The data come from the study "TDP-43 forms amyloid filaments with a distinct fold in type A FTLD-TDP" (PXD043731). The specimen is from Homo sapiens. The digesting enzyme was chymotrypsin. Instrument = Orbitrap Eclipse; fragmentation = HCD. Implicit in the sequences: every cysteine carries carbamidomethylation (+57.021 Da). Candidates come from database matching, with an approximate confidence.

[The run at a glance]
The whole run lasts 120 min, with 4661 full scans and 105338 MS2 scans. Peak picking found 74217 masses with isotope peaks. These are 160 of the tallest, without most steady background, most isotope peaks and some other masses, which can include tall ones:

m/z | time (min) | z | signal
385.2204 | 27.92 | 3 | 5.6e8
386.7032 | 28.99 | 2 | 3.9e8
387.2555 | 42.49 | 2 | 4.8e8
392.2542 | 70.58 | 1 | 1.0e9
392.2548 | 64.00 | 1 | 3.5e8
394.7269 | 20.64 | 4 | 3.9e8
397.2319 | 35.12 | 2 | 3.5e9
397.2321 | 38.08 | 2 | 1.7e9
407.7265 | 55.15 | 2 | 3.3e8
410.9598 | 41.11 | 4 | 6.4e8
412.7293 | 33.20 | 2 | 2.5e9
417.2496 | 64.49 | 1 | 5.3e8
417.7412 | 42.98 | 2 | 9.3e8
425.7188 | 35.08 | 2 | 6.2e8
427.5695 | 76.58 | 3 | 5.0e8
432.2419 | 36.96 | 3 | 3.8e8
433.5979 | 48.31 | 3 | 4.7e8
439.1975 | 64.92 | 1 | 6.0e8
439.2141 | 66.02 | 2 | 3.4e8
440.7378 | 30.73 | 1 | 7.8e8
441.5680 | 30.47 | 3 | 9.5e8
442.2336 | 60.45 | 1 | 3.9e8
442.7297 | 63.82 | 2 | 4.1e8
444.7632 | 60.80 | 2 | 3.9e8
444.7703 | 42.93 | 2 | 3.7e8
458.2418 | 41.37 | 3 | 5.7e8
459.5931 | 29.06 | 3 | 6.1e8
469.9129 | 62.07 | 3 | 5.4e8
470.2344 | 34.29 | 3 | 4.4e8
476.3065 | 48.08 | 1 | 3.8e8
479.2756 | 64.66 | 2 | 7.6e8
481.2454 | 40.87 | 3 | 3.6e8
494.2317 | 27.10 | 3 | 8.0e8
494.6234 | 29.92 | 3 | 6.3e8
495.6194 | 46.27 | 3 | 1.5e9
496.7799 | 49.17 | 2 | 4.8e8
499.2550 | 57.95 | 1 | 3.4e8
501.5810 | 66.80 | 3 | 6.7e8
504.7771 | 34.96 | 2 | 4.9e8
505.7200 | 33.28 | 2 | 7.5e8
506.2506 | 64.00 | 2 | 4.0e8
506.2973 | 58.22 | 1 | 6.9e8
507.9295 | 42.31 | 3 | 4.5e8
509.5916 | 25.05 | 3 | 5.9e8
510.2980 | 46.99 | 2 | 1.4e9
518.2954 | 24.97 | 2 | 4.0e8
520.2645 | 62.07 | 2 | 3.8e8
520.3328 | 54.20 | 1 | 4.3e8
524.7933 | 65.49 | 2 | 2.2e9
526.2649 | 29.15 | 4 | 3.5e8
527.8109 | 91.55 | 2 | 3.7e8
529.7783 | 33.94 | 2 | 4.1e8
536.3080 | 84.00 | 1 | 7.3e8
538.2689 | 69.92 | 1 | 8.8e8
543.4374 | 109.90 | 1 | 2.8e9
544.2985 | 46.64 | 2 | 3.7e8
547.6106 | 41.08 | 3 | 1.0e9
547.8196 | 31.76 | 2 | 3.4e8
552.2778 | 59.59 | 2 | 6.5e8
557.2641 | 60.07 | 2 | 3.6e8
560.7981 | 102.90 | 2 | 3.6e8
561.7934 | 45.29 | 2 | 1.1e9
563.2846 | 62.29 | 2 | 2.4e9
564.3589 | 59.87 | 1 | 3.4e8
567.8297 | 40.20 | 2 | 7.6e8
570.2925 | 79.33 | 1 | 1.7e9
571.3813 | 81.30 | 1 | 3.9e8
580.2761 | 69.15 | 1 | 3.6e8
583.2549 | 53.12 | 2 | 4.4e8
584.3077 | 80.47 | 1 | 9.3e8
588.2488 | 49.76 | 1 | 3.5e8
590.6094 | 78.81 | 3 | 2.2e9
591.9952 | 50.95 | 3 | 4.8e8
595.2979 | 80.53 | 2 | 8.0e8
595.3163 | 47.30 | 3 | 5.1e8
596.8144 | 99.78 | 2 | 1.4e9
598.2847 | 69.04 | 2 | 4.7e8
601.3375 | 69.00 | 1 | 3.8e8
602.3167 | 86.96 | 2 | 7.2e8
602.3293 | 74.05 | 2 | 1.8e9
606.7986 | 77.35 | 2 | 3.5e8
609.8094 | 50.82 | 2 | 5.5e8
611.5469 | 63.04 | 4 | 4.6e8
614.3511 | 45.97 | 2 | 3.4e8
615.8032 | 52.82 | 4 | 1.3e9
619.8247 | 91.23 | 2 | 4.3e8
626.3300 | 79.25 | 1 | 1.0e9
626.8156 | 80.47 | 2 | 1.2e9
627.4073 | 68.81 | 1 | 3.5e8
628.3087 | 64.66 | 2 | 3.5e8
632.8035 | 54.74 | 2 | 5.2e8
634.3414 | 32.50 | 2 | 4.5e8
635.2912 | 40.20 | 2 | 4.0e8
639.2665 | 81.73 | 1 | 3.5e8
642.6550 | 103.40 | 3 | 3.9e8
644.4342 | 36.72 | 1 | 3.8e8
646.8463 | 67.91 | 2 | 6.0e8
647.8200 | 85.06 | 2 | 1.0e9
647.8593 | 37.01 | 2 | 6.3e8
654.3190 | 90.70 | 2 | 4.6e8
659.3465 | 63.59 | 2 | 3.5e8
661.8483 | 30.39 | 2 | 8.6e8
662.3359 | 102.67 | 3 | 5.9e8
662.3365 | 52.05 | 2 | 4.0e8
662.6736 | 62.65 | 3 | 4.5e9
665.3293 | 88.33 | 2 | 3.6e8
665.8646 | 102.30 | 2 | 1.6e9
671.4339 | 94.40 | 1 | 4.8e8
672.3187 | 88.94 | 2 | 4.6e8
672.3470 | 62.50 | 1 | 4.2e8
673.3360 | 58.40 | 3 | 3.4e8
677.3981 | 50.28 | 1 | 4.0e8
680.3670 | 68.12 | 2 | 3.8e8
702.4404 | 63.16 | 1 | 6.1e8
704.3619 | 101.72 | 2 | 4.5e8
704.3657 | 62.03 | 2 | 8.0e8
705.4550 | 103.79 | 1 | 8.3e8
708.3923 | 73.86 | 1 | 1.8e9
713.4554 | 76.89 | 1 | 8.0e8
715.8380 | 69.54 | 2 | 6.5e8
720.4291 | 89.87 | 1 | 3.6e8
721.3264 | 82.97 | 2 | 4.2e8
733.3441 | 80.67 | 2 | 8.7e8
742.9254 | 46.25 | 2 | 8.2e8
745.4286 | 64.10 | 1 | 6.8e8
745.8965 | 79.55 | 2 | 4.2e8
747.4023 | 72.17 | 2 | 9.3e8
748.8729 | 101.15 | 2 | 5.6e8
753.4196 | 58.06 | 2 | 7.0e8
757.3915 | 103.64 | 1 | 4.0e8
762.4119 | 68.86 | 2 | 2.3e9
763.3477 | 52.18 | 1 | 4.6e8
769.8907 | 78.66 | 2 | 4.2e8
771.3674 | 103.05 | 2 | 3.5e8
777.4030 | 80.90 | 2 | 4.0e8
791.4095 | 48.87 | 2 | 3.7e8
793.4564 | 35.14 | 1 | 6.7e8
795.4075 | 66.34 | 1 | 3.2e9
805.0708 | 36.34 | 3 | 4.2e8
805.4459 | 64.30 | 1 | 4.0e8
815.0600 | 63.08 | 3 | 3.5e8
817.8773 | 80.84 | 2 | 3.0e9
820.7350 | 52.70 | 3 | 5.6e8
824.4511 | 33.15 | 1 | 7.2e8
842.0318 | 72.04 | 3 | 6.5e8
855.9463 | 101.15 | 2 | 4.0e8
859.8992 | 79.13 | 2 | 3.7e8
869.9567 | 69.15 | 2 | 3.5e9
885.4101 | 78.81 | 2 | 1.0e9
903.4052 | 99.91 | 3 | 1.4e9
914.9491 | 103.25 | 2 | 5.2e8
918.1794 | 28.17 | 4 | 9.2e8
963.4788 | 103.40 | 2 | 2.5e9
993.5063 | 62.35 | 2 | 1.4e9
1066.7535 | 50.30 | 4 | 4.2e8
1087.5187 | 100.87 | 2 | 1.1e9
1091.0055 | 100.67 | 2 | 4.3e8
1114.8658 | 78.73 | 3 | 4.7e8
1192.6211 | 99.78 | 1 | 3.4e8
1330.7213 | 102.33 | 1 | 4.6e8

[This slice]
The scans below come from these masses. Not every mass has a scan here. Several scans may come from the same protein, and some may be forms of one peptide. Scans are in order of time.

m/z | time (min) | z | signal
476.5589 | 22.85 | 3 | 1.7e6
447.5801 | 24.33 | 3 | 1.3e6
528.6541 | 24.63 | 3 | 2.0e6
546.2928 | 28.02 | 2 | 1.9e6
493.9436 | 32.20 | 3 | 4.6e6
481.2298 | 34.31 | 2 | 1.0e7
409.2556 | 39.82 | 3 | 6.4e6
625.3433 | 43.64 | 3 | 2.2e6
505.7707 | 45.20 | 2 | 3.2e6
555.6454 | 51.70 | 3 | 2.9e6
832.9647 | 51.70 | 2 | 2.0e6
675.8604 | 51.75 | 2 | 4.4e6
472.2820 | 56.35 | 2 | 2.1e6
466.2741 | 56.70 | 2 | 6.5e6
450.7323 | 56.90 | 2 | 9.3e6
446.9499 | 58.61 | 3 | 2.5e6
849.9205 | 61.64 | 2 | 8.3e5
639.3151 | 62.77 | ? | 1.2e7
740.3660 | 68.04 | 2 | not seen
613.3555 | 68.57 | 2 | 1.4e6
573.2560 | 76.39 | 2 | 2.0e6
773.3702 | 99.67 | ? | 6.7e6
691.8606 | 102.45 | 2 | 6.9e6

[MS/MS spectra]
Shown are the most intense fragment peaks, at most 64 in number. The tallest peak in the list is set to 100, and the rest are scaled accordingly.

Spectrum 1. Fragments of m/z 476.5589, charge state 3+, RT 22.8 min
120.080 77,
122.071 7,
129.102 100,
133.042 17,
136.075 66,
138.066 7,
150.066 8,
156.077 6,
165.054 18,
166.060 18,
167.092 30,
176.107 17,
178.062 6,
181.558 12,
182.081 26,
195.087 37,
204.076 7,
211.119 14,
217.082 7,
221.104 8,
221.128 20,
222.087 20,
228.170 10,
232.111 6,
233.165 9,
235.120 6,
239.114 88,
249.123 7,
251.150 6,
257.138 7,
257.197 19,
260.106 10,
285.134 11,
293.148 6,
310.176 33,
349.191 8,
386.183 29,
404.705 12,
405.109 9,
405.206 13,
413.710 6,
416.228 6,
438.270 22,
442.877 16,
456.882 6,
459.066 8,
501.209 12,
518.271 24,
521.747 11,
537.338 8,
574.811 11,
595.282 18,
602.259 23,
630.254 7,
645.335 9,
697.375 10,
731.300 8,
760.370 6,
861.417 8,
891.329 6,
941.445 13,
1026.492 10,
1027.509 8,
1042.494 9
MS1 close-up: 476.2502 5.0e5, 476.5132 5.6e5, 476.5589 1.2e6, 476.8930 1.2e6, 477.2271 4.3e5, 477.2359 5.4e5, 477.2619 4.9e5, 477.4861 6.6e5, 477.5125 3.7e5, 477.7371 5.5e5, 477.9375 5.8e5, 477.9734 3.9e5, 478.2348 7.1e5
Plausible peptides:
* THFTDECVKKY (confidence 0.99)
From: Serine/threonine-protein kinase TBK1 (TBK1, Q9UHD2)
What each peak is:
239.114	b2+
120.080	Imm-F
136.075	Imm-Y
310.176	y2+
386.183	b3+
182.081	y1+
602.259	b5+
438.270	y3+
221.128	int. FT-CO
257.197	int. KK
595.282	y9++
133.042	Imm-C(cam)
442.877	y10+++
211.119	a2+
941.445	y7+
404.705	y6-H2O++
501.209	int. HFTD
521.747	y8++
285.134	int. HF
697.375	y5+
228.170	int. VK
260.106	int. CV
405.109	int. DEC
1042.494	y8+
537.338	y4+
731.300	b6+
349.191	y5++
221.104	b2-H2O+
249.123	int. FT
257.138	int. HF-CO
217.082	int. TD
293.148	y2-NH3+
891.329	b7+
413.710	y6++
232.111	int. CV-CO

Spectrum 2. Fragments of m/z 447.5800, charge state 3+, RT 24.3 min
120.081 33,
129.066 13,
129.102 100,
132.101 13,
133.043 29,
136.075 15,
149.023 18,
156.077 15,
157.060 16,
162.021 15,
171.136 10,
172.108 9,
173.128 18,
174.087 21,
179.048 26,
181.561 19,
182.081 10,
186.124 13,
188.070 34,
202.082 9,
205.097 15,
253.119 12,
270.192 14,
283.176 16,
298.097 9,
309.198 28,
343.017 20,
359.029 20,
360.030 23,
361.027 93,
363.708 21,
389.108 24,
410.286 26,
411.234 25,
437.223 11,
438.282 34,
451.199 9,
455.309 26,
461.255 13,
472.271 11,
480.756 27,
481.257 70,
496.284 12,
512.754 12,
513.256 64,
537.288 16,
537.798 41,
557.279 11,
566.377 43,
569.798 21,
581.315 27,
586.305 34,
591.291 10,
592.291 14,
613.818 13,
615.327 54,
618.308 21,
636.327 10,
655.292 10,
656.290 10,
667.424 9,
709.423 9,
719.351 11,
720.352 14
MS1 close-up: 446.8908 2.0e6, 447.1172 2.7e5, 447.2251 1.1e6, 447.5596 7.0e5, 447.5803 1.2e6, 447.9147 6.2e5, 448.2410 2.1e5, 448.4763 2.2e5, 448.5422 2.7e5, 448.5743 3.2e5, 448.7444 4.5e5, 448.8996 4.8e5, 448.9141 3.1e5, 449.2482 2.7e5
Plausible peptides:
* RLPAKCPGKGAW (confidence 0.90)
From: Peptidyl-prolyl cis-trans isomerase FKBP8 (FKBP8, Q14318)
What each peak is:
615.327	y6+
566.377	b5+
438.282	b4+
133.043	Imm-C(cam)
410.286	a4+
363.708	b6++
205.097	y1+
270.192	b2+
461.255	y4+
496.284	b9-NH3++

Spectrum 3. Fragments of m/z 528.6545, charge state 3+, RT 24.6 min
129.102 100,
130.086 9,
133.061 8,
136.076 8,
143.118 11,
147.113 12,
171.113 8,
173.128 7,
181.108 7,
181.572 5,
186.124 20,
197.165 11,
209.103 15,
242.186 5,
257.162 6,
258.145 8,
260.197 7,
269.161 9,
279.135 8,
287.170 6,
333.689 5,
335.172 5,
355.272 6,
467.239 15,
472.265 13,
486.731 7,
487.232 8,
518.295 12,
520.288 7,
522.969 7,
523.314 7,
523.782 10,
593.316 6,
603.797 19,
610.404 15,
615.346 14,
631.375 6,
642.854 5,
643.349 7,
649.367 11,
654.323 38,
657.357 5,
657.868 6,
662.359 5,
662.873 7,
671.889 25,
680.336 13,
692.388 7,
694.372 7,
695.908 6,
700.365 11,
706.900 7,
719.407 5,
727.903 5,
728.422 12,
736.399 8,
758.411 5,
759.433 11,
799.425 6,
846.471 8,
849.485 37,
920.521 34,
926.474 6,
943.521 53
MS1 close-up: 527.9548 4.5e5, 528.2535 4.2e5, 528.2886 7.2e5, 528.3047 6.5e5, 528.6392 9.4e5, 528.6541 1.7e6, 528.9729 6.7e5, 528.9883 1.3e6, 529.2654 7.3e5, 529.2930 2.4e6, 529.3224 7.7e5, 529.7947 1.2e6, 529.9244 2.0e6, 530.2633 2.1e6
Plausible peptides:
* KIITGKPSGAISGVQK (confidence 0.99)
From: Serine/threonine-protein kinase TBK1 (TBK1, Q9UHD2)
What each peak is:
129.102	y1-H2O+
943.521	y10+
671.889	y14++
615.346	y13++
472.265	y10++
147.113	y1+
728.422	y15++
518.295	y5+
759.433	y8+
269.161	int. TGK-H2O
130.086	y1-NH3+
846.471	y9+
258.145	y2-NH3+
662.873	y14-H2O++
631.375	y6+
287.170	int. TGK
355.272	b3+
257.162	y2-H2O+
242.186	b2+

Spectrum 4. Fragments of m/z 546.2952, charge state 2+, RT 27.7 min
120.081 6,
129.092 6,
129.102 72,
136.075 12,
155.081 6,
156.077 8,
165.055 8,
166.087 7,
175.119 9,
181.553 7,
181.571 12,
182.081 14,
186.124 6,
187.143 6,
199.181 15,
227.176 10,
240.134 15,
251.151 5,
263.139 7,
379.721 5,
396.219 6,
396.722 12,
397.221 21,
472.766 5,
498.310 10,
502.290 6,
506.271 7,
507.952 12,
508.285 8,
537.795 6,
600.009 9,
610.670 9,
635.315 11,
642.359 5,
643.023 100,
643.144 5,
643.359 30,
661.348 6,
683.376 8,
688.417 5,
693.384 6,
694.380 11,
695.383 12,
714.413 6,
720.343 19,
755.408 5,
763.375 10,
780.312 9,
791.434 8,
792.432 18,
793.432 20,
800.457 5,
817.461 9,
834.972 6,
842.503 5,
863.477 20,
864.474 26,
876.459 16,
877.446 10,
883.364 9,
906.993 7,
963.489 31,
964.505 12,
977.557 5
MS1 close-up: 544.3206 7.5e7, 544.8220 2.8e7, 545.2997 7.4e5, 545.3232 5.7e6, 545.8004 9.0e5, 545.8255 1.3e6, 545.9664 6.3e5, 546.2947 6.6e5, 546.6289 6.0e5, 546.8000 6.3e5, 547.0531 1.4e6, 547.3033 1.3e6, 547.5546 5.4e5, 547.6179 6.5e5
Plausible peptides:
* KSLQESRPF (confidence 0.90)
From: U3 small nucleolar RNA-associated protein 6 homolog (UTP6, Q9NYH9)
What each peak is:
963.489	y8+
876.459	y7+
635.315	y5+
763.375	y6+
166.087	y1+
263.139	y2+
506.271	y4+
120.081	Imm-F

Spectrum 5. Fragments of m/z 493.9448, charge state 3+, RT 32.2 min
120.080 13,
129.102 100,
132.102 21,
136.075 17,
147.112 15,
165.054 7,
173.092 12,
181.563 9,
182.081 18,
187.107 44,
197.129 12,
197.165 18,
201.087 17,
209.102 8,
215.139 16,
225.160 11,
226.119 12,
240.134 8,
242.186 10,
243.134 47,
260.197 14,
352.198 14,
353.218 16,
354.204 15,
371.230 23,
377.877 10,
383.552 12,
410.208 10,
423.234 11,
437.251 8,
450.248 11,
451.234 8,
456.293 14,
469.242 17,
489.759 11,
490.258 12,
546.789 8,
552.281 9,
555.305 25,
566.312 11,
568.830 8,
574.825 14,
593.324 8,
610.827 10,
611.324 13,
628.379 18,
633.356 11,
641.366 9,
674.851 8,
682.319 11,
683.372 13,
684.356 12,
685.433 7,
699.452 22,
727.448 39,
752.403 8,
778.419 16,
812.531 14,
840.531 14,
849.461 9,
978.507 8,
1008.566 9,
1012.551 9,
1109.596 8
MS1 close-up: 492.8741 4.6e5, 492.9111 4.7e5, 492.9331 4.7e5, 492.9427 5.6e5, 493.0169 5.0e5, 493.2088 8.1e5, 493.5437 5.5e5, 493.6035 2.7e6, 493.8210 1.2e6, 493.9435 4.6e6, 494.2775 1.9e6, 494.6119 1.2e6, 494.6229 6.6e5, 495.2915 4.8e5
Plausible peptides:
* KLEPSNKTIHAEL (confidence 0.99)
From: Peptidyl-prolyl cis-trans isomerase FKBP8 (FKBP8, Q14318)
What each peak is:
243.134	y2-H2O+
371.230	b3+
132.102	y1+
469.242	y4+
353.218	b3-H2O+
354.204	b3-NH3+
574.825	b10++
352.198	int. TIH
683.372	y6+
226.119	y4-H2O++
566.312	b10-NH3++
423.234	int. TIHA
225.160	b2-NH3+
242.186	b2+
641.366	int. PSNKTI
1012.551	y9+
1109.596	y10+
451.234	y4-H2O+
546.789	y10-NH3++

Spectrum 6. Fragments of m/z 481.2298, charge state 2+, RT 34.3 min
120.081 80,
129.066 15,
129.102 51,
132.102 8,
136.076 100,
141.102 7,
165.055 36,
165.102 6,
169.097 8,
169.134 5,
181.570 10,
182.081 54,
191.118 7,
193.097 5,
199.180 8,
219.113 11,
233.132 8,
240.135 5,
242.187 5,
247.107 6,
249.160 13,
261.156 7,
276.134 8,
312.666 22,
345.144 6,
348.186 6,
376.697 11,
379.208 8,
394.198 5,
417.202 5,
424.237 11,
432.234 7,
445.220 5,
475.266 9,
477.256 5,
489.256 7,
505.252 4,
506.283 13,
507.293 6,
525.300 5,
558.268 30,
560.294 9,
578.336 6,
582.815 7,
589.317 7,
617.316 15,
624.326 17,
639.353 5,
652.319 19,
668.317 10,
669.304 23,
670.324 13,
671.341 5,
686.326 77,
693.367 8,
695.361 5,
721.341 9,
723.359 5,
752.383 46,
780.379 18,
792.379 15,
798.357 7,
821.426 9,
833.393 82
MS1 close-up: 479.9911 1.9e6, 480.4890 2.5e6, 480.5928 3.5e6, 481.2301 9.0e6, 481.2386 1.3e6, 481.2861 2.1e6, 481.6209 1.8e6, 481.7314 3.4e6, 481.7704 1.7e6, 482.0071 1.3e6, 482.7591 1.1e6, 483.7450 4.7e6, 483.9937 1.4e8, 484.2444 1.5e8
Plausible peptides:
* GAFQRGYY (confidence 0.99)
From: Isoform 2 of ATP synthase F(0) complex subunit f, mitochondrial (ATP5MF, P56134-2) (or a close relative)
What each peak is:
136.076	Imm-Y
833.393	y6+
120.081	Imm-F
686.326	y5+
182.081	y1+
752.383	a7+
558.268	y4+
669.304	y5-NH3+
780.379	b7+
617.316	b6+
129.066	b2+
219.113	int. AF
560.294	b5+
276.134	b3+
191.118	int. AF-CO
489.256	int. FQRG
589.317	a6+
432.234	int. FQR
345.144	y2+
417.202	y6++
505.252	int. QRGY

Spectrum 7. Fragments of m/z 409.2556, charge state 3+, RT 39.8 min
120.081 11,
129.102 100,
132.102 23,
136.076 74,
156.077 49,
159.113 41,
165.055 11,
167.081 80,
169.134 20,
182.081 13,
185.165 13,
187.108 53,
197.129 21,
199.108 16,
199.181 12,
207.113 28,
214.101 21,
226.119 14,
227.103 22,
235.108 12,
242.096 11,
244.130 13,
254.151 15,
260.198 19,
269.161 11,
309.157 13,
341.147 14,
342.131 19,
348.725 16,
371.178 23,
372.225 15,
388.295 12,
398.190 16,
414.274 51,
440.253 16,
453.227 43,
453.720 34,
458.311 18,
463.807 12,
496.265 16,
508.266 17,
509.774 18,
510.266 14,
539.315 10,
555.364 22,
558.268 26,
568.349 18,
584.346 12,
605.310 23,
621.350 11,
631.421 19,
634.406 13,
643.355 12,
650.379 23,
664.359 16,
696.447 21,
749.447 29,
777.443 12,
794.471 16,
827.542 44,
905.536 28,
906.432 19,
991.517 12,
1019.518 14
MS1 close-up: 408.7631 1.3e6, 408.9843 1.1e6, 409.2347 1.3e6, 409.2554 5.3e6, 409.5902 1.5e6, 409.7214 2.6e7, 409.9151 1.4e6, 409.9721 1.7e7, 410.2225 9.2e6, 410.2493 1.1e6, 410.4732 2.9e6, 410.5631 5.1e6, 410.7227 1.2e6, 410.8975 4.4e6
Plausible peptides:
* [+42.0106]-ASVVPVKDKKL (confidence 0.90)
From: Isoform 2 of ATP synthase F(0) complex subunit f, mitochondrial (ATP5MF, P56134-2)
What each peak is:
414.274	y7++
827.542	y7+
132.102	y1+
631.421	y5+
260.198	y2+
388.295	y3+
463.807	y8++
539.315	b10-NH3++

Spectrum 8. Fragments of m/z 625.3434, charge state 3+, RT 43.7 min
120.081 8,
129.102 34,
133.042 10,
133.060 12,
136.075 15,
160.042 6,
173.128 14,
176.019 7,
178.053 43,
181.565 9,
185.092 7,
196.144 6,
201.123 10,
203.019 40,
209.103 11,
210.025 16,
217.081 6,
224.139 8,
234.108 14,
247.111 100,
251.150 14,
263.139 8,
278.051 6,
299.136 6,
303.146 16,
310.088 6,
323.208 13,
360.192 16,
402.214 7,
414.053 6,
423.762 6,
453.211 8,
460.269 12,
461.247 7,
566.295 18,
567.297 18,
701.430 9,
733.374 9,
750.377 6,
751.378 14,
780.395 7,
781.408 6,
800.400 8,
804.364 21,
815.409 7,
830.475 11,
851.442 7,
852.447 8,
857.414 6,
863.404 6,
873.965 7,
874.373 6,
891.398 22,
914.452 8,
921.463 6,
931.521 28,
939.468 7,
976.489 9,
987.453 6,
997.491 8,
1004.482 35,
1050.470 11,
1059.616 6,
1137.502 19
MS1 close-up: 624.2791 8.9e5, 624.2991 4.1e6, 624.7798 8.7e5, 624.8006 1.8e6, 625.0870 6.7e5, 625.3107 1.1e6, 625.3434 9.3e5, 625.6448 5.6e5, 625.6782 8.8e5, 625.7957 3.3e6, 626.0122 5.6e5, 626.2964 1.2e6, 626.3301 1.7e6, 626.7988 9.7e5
Plausible peptides:
* KAQLENMKTESQRVVL (confidence 0.90)
From: Huntingtin-interacting protein 1 (HIP1, O00291)
What each peak is:
931.521	y8+
830.475	y7+
701.430	y6+
815.409	b7+
1059.616	y9+

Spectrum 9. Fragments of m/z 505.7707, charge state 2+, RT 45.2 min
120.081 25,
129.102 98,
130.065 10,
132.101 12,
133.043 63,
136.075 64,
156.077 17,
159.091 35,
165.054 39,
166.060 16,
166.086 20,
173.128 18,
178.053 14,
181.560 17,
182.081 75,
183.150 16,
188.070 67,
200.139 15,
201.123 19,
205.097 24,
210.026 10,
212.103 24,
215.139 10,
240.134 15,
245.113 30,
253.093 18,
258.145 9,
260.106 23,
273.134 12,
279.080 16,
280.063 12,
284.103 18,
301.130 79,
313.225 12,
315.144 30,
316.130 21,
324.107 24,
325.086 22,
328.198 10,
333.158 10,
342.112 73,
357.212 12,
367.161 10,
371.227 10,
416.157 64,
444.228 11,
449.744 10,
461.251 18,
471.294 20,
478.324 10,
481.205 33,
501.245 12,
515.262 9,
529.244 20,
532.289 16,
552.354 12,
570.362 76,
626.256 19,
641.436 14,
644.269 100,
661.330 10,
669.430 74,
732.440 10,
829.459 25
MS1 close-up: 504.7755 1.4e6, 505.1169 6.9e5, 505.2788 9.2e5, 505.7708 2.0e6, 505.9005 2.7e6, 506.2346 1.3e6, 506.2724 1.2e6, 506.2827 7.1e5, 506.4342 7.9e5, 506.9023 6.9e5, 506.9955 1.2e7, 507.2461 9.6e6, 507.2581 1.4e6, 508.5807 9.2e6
Plausible peptides:
* KAITGVVCY (confidence 0.99)
From: Serine/threonine-protein kinase TBK1 (TBK1, Q9UHD2)
What each peak is:
570.362	b6+
182.081	y1+
669.430	b7+
342.112	y2+
136.075	Imm-Y
133.043	Imm-C(cam)
829.459	b8+
471.294	b5+
200.139	b2+
240.134	int. TGV-H2O
641.436	a7+
313.225	b3+
357.212	int. TGVV
552.354	b6-H2O+
371.227	int. ITGV
258.145	int. TGV

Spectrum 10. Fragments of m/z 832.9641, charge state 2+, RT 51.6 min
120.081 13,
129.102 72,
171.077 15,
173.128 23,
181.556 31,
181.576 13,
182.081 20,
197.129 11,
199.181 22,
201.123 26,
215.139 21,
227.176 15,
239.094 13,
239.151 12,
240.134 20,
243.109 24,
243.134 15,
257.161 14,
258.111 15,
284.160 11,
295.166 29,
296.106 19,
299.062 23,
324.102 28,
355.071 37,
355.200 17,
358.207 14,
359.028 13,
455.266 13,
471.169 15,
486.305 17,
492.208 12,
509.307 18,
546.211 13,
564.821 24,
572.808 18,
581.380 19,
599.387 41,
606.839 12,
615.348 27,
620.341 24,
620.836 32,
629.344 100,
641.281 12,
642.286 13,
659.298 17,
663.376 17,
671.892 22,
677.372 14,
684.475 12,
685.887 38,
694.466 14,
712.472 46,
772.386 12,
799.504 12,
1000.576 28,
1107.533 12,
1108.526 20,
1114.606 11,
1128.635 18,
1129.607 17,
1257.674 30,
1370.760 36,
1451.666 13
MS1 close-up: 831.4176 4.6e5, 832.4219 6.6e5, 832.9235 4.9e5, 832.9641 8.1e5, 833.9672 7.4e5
Plausible peptides:
* KQTKIISSNQELIY (confidence 0.99)
From: Serine/threonine-protein kinase TBK1 (TBK1, Q9UHD2)
What each peak is:
629.344	b11++
712.472	b6+
599.387	b5+
685.887	b12++
1370.760	b12+
620.836	b11-NH3++
1257.674	b11+
295.166	y2+
1000.576	b9+
201.123	int. IS
243.109	int. NQ
620.341	b11-H2O++
564.821	b10++
173.128	int. IS-CO
199.181	int. II-CO
215.139	int. EL-CO
182.081	y1+
240.134	b2-NH3+
581.380	b5-H2O+
1128.635	b10+
486.305	b4+
258.111	int. QE
243.134	int. EL
227.176	int. II
257.161	b2+
358.207	b3+
694.466	b6-H2O+
677.372	b12-NH3++
799.504	b7+
684.475	a6+
239.151	b2-H2O+

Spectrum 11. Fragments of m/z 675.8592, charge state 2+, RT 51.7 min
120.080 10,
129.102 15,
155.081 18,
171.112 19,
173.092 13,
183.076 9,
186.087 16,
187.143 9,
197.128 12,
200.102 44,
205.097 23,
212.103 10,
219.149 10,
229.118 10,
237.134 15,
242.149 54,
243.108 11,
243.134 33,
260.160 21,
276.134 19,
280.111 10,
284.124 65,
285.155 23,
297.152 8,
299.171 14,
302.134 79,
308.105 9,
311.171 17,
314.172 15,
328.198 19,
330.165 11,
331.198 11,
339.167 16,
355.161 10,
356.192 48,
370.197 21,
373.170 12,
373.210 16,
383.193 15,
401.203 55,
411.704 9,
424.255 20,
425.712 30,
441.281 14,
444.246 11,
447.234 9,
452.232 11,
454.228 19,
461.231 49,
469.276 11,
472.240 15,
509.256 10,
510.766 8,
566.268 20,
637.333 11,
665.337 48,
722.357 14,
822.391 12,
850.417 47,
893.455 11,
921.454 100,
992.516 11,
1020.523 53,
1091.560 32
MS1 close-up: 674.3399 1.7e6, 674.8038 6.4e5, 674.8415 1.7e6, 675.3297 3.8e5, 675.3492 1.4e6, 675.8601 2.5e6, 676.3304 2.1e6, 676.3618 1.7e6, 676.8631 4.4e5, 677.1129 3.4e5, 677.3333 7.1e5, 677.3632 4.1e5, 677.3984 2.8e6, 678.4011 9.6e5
Plausible peptides:
* VHSAGGGVGQAVAQL (confidence 0.99)
From: Synaptic vesicle membrane protein VAT-1 homolog-like (VAT1L, Q9HCJ6)
What each peak is:
921.454	b11+
242.149	y2-H2O+
1020.523	b12+
461.231	b11++
665.337	b8+
356.192	int. VGQA
850.417	b10+
243.134	y2-NH3+
1091.560	b13+
425.712	b10++
285.155	int. VGQ
260.160	y2+
566.268	b7+
186.087	int. AGG
237.134	b2+
314.172	y3-NH3+
299.171	int. QAV
722.357	b9+
331.198	y3+
243.108	int. AGGG
893.455	a11+
510.766	b12++

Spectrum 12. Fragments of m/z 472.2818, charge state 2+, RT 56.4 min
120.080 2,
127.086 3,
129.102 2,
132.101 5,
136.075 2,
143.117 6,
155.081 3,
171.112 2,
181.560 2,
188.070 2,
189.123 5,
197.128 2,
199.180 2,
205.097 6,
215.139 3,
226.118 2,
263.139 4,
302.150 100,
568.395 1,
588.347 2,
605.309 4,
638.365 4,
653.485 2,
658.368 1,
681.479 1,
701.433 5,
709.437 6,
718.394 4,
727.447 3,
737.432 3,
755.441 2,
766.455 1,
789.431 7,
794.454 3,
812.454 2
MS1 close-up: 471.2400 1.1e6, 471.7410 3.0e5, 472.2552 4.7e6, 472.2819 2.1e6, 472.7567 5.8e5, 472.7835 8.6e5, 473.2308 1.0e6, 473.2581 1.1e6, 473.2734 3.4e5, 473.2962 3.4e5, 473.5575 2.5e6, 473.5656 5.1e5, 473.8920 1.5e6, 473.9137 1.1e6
Plausible peptides:
* ELIRSGVGL (confidence 0.95)
From: Proteasome adapter and scaffold protein ECM29 (ECPAS, Q5VYK3)
What each peak is:
132.101	y1+
189.123	y2+
701.433	y7+
638.365	b6-H2O+
215.139	a2+
727.447	a7+
737.432	b7-H2O+
794.454	b8-H2O+
171.112	y2-H2O+
588.347	y6+
755.441	b7+
812.454	b8+

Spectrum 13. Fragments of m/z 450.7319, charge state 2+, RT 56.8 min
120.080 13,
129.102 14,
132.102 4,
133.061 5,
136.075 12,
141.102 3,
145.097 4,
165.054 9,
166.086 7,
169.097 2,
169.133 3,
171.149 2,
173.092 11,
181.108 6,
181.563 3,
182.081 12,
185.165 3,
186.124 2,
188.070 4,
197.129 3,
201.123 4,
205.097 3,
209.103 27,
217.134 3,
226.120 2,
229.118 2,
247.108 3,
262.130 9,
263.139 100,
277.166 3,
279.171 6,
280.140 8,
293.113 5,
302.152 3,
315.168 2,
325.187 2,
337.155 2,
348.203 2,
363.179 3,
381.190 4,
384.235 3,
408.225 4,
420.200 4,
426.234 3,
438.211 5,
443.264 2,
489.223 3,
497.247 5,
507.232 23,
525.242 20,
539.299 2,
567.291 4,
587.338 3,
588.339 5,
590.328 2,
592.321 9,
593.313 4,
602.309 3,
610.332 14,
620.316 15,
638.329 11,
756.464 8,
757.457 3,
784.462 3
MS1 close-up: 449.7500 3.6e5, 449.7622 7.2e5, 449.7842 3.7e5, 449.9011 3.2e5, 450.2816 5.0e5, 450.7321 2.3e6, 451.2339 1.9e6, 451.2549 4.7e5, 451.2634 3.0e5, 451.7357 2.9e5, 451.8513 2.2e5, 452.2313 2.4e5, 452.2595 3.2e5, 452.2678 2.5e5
Plausible peptides:
* HAATGSLPF (confidence 0.99)
From: Serine/threonine-protein kinase TBK1 (TBK1, Q9UHD2) (or a close relative)
What each peak is:
263.139	y2+
209.103	b2+
507.232	b6-H2O+
525.242	b6+
620.316	b7-H2O+
610.332	a7+
120.080	Imm-F
638.329	b7+
173.092	int. AT
262.130	b3-H2O+
280.140	b3+
166.086	y1+
181.108	a2+
497.247	a6+
438.211	b5+
201.123	int. SL
420.200	b5-H2O+
381.190	b4+
145.097	int. AT-CO
363.179	b4-H2O+

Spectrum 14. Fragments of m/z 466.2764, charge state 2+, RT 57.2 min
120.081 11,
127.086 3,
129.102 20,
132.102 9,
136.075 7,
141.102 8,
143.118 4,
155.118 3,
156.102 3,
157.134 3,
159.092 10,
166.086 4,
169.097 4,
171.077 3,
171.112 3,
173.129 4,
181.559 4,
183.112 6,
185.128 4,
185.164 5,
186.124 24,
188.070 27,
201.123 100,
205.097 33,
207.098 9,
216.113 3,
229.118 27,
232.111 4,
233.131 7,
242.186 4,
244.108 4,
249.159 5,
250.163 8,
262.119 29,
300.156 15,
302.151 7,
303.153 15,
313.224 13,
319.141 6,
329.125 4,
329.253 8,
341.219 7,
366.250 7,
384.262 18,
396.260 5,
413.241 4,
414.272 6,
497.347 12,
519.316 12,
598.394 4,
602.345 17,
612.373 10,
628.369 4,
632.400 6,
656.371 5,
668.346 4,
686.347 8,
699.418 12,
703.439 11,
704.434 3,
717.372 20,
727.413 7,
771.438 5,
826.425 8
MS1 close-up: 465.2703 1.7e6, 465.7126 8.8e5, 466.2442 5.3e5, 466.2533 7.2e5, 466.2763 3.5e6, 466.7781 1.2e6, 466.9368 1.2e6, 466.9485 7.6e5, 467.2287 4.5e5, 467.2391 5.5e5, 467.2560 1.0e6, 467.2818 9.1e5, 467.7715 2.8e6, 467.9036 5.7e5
Plausible peptides:
* DLAIKAITS (confidence 0.99)
From: Peptidyl-prolyl cis-trans isomerase FKBP8 (FKBP8, Q14318)
What each peak is:
201.123	a2+
229.118	b2+
384.262	int. AIKA
300.156	b3+
313.224	int. AIK
519.316	y5+
703.439	y7+
612.373	b6+
207.098	y2+
414.272	int. KAIT
632.400	y6+
413.241	b4+

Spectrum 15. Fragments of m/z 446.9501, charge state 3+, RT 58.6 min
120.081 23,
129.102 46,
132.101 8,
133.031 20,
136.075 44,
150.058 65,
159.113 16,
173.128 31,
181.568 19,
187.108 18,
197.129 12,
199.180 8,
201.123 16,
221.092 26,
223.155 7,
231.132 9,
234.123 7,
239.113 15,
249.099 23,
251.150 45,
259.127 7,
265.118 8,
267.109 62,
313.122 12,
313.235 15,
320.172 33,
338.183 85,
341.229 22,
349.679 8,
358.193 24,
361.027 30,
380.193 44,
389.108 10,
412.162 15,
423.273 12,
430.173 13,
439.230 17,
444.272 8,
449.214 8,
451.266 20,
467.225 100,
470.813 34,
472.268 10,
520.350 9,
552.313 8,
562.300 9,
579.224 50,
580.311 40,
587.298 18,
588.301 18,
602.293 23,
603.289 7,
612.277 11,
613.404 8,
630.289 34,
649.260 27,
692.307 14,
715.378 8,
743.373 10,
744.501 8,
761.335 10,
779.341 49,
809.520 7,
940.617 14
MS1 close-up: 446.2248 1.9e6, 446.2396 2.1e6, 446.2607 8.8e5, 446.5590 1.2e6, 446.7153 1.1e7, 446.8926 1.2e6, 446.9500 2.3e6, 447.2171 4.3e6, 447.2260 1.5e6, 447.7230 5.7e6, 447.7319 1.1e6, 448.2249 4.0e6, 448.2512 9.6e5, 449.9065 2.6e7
Relative to scan 7, the neutral mass is about 113.08 Da heavier. The peaks in common include scan 7's y1+. Moved by the same mass, divided by the ion's charge: that scan's y5+ to 744.501 (y6+ here), y7+ to 940.617 (y8+ here), y7++ to 470.813 (y8++ here), y8++ to 520.350 (y9++ here).
Plausible peptides:
* [+42.0106]-ASVVPVKDKKLL (confidence 0.90)
From: Isoform 2 of ATP synthase F(0) complex subunit f, mitochondrial (ATP5MF, P56134-2)
What each peak is:
470.813	y8++
940.617	y8+
520.350	y9++
613.404	y11++
132.101	y1+
744.501	y6+

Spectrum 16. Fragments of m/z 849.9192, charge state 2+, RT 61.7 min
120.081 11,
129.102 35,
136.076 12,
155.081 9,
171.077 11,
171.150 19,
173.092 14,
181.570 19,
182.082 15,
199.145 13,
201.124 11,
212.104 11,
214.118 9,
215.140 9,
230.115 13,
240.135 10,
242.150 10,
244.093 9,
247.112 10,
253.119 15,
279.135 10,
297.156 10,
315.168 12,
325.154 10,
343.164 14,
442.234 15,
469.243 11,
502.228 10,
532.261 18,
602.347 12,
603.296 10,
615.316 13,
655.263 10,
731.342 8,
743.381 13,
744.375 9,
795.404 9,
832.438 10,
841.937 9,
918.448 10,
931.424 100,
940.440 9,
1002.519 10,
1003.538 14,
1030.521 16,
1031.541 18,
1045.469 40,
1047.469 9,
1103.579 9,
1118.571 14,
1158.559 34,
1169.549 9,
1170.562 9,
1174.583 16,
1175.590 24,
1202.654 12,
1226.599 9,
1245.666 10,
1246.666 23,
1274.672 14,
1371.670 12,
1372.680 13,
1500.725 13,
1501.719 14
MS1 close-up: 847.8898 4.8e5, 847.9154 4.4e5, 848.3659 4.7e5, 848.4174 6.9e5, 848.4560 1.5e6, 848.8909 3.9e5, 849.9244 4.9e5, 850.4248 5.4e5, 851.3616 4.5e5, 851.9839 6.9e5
Plausible peptides:
* VVEGGVLNPACAPEMR (confidence 0.99)
From: Ubiquitin thioesterase OTU1 (YOD1, Q5VVQ6)
What each peak is:
931.424	y8+
1045.469	y9+
1158.559	y10+
171.150	a2+
532.261	y4+
442.234	b5+
1501.719	y14+ M+1
343.164	int. VEGG
199.145	b2+
1500.725	y14+
1372.680	y13+ M+1
1371.670	y13+
603.296	y5+
244.093	int. EGG

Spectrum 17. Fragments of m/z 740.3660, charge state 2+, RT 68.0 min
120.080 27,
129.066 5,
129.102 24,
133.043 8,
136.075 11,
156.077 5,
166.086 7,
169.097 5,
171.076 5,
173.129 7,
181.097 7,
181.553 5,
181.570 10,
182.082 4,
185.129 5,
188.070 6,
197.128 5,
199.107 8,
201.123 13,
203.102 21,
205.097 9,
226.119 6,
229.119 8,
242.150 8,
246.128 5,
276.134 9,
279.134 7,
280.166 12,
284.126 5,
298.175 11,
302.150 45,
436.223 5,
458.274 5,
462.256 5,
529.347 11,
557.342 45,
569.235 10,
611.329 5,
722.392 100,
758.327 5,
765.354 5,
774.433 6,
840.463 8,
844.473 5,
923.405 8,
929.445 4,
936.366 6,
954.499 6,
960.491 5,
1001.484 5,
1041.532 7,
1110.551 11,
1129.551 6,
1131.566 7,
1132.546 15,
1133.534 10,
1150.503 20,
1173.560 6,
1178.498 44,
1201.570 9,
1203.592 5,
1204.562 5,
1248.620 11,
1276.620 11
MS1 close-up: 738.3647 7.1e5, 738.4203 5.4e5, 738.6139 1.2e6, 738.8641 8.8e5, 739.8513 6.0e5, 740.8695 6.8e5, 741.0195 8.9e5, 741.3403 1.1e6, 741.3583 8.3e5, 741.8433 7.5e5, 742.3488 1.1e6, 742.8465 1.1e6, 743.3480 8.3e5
Plausible peptides:
* TRTVVPADNSCLF (confidence 0.99)
From: Ubiquitin thioesterase OTU1 (YOD1, Q5VVQ6)
What each peak is:
557.342	b5+
120.080	Imm-F
529.347	a5+
1201.570	b11+
840.463	b8+
133.043	Imm-C(cam)
923.405	y8+
1041.532	b10+
166.086	y1+
954.499	b9+
458.274	b4+
1204.562	y11-H2O+

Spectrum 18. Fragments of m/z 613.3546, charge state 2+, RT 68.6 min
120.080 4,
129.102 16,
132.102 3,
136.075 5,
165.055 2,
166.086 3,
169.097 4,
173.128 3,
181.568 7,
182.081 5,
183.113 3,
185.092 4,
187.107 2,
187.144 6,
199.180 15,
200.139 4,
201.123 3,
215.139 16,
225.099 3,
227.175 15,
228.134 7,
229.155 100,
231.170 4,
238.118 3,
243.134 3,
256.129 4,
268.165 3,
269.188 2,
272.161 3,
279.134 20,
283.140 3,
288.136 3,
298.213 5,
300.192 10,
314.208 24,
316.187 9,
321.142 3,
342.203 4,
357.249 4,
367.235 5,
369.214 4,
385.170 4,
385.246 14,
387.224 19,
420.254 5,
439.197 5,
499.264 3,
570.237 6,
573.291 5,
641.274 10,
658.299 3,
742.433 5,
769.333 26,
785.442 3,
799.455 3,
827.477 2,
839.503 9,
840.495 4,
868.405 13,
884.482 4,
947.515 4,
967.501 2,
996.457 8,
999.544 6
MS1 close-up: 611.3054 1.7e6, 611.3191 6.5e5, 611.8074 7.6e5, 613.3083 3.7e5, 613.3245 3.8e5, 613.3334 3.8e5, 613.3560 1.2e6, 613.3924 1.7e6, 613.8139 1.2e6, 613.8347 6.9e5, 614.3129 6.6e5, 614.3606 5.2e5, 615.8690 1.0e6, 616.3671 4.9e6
Plausible peptides:
* ILDVEKTPTPL (confidence 0.99)
From: Synaptic vesicle membrane protein VAT-1 homolog-like (VAT1L, Q9HCJ6)
What each peak is:
229.155	y2+
314.208	a3+
199.180	a2+
227.175	b2+
999.544	y9+
342.203	b3+
799.455	b7+
132.102	y1+
785.442	y7+
Probable co-eluting peptide: SHDVMAQVQVL (2+, m/z 613.81): b2+ 225.099, y2+ 231.170, b5+ 570.237, b6+ 641.274, b7+ 769.333, b9+ 996.457

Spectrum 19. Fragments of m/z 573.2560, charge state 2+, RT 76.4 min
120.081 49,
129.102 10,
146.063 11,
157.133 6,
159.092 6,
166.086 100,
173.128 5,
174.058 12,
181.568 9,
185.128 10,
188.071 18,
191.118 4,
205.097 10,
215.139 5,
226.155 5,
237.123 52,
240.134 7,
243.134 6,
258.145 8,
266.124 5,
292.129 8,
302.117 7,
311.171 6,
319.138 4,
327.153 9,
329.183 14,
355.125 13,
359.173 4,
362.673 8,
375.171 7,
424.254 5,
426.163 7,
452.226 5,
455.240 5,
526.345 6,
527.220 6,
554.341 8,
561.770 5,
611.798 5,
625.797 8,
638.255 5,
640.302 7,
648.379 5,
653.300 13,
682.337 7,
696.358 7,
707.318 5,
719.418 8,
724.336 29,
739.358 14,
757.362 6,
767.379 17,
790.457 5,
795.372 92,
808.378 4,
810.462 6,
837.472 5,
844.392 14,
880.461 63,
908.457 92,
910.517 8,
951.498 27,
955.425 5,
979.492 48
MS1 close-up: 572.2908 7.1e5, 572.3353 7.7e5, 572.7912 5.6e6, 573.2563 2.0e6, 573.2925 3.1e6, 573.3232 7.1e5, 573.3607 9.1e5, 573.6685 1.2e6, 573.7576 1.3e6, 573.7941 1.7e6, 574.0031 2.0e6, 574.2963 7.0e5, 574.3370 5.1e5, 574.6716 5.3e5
Plausible peptides:
* [+42.0106]-MQSTSNHLW (confidence 0.90)
From: Serine/threonine-protein kinase TBK1 (TBK1, Q9UHD2)
What each peak is:
739.358	y6-H2O+
844.392	y7+
174.058	b1+
146.063	a1+
205.097	y1+
302.117	b2+
159.092	Imm-W
757.362	y6+
955.425	y8-NH3+
455.240	y3+

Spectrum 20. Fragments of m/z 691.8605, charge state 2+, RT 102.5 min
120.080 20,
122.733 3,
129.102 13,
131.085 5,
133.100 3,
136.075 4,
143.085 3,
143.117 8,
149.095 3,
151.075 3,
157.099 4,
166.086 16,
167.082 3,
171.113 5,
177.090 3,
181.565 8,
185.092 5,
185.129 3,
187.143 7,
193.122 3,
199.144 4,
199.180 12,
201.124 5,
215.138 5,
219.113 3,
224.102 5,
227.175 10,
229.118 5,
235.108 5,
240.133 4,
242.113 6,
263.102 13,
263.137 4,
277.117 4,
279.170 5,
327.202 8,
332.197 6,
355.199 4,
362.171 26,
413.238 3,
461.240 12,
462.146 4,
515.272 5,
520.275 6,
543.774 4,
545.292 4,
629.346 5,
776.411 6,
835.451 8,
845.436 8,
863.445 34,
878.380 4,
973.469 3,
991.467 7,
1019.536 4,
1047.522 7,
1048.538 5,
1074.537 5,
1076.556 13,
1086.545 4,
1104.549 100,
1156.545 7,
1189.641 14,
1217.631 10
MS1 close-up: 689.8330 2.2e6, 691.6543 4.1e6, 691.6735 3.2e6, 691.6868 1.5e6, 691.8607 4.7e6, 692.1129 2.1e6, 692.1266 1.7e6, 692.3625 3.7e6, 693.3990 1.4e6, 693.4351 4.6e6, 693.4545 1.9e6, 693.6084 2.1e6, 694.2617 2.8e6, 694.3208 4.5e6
Plausible peptides:
* ILMRDFSPSGIF (confidence 0.99)
From: Isoform 2 of ATP synthase F(0) complex subunit f, mitochondrial (ATP5MF, P56134-2) (or a close relative)
What each peak is:
1104.549	b10+
863.445	b7+
120.080	Imm-F
166.086	y1+
1189.641	a11+
1076.556	a10+
263.102	int. DF
199.180	a2+
1217.631	b11+
227.175	b2+
845.436	b7-H2O+
835.451	a7+
143.117	int. GI-CO
1047.522	b9+
1156.545	y10+
776.411	b6+
520.275	y5+
242.113	int. PSG
171.113	int. GI
629.346	b5+
185.092	int. SP
224.102	int. PSG-H2O
235.108	int. FS
279.170	y2+
355.199	int. PSGI
1086.545	b10-H2O+
1019.536	a9+
543.774	b10-H2O++
167.082	int. SP-H2O

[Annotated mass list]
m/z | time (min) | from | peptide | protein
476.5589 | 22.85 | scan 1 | THFTDECVKKY | TBK1
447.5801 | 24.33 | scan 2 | RLPAKCPGKGAW | FKBP8
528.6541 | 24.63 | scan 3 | KIITGKPSGAISGVQK | TBK1
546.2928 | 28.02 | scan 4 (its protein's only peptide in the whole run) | KSLQESRPF | UTP6 (rests on one peptide)
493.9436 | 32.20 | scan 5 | KLEPSNKTIHAEL | FKBP8
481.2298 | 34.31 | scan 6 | GAFQRGYY | ATP5MF (or a close relative)
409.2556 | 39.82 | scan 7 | [+42.0106]-ASVVPVKDKKL | ATP5MF
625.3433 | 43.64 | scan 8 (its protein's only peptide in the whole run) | KAQLENMKTESQRVVL | HIP1 (rests on one peptide)
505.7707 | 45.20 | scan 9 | KAITGVVCY | TBK1
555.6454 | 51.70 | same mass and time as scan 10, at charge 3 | KQTKIISSNQELIY | TBK1
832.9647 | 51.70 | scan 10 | KQTKIISSNQELIY | TBK1
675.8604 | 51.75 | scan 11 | VHSAGGGVGQAVAQL | VAT1L
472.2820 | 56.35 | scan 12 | ELIRSGVGL | ECPAS
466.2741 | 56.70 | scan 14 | DLAIKAITS | FKBP8
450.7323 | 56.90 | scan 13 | HAATGSLPF | TBK1 (or a close relative)
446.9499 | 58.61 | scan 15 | [+42.0106]-ASVVPVKDKKLL | ATP5MF
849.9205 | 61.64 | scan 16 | VVEGGVLNPACAPEMR | YOD1
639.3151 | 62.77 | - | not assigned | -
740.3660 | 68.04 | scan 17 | TRTVVPADNSCLF | YOD1
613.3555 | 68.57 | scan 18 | ILDVEKTPTPL | VAT1L
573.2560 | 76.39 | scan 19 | [+42.0106]-MQSTSNHLW | TBK1
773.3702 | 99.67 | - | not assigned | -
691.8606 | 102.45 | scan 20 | ILMRDFSPSGIF | ATP5MF (or a close relative)

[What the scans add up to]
- Scans 1, 3, 9, 10, 13 and 19: 6 peptides of Serine/threonine-protein kinase TBK1 (TBK1, Q9UHD2). These scans cover residues 1-9, 213-221, 236-251, 341-354, 416-424 and 599-609 of its 729 residues. 1 of the peptides could also come from a close relative.
- Scans 2, 5 and 14: 3 peptides of Peptidyl-prolyl cis-trans isomerase FKBP8 (FKBP8, Q14318). These scans cover residues 245-253, 334-346 and 373-384 of its 412 residues.
- Scans 6, 7, 15 and 20: 4 peptides of Isoform 2 of ATP synthase F(0) complex subunit f, mitochondrial (ATP5MF, P56134-2). These scans cover residues 2-13 and 24-43 of its 88 residues. 2 of the peptides could also come from a close relative.
- Scans 11 and 18: 2 peptides of Synaptic vesicle membrane protein VAT-1 homolog-like (VAT1L, Q9HCJ6). These scans cover residues 186-200 and 377-387 of its 419 residues.
- Scans 16 and 17: 2 peptides of Ubiquitin thioesterase OTU1 (YOD1, Q5VVQ6). These scans cover residues 150-162 and 168-183 of its 348 residues.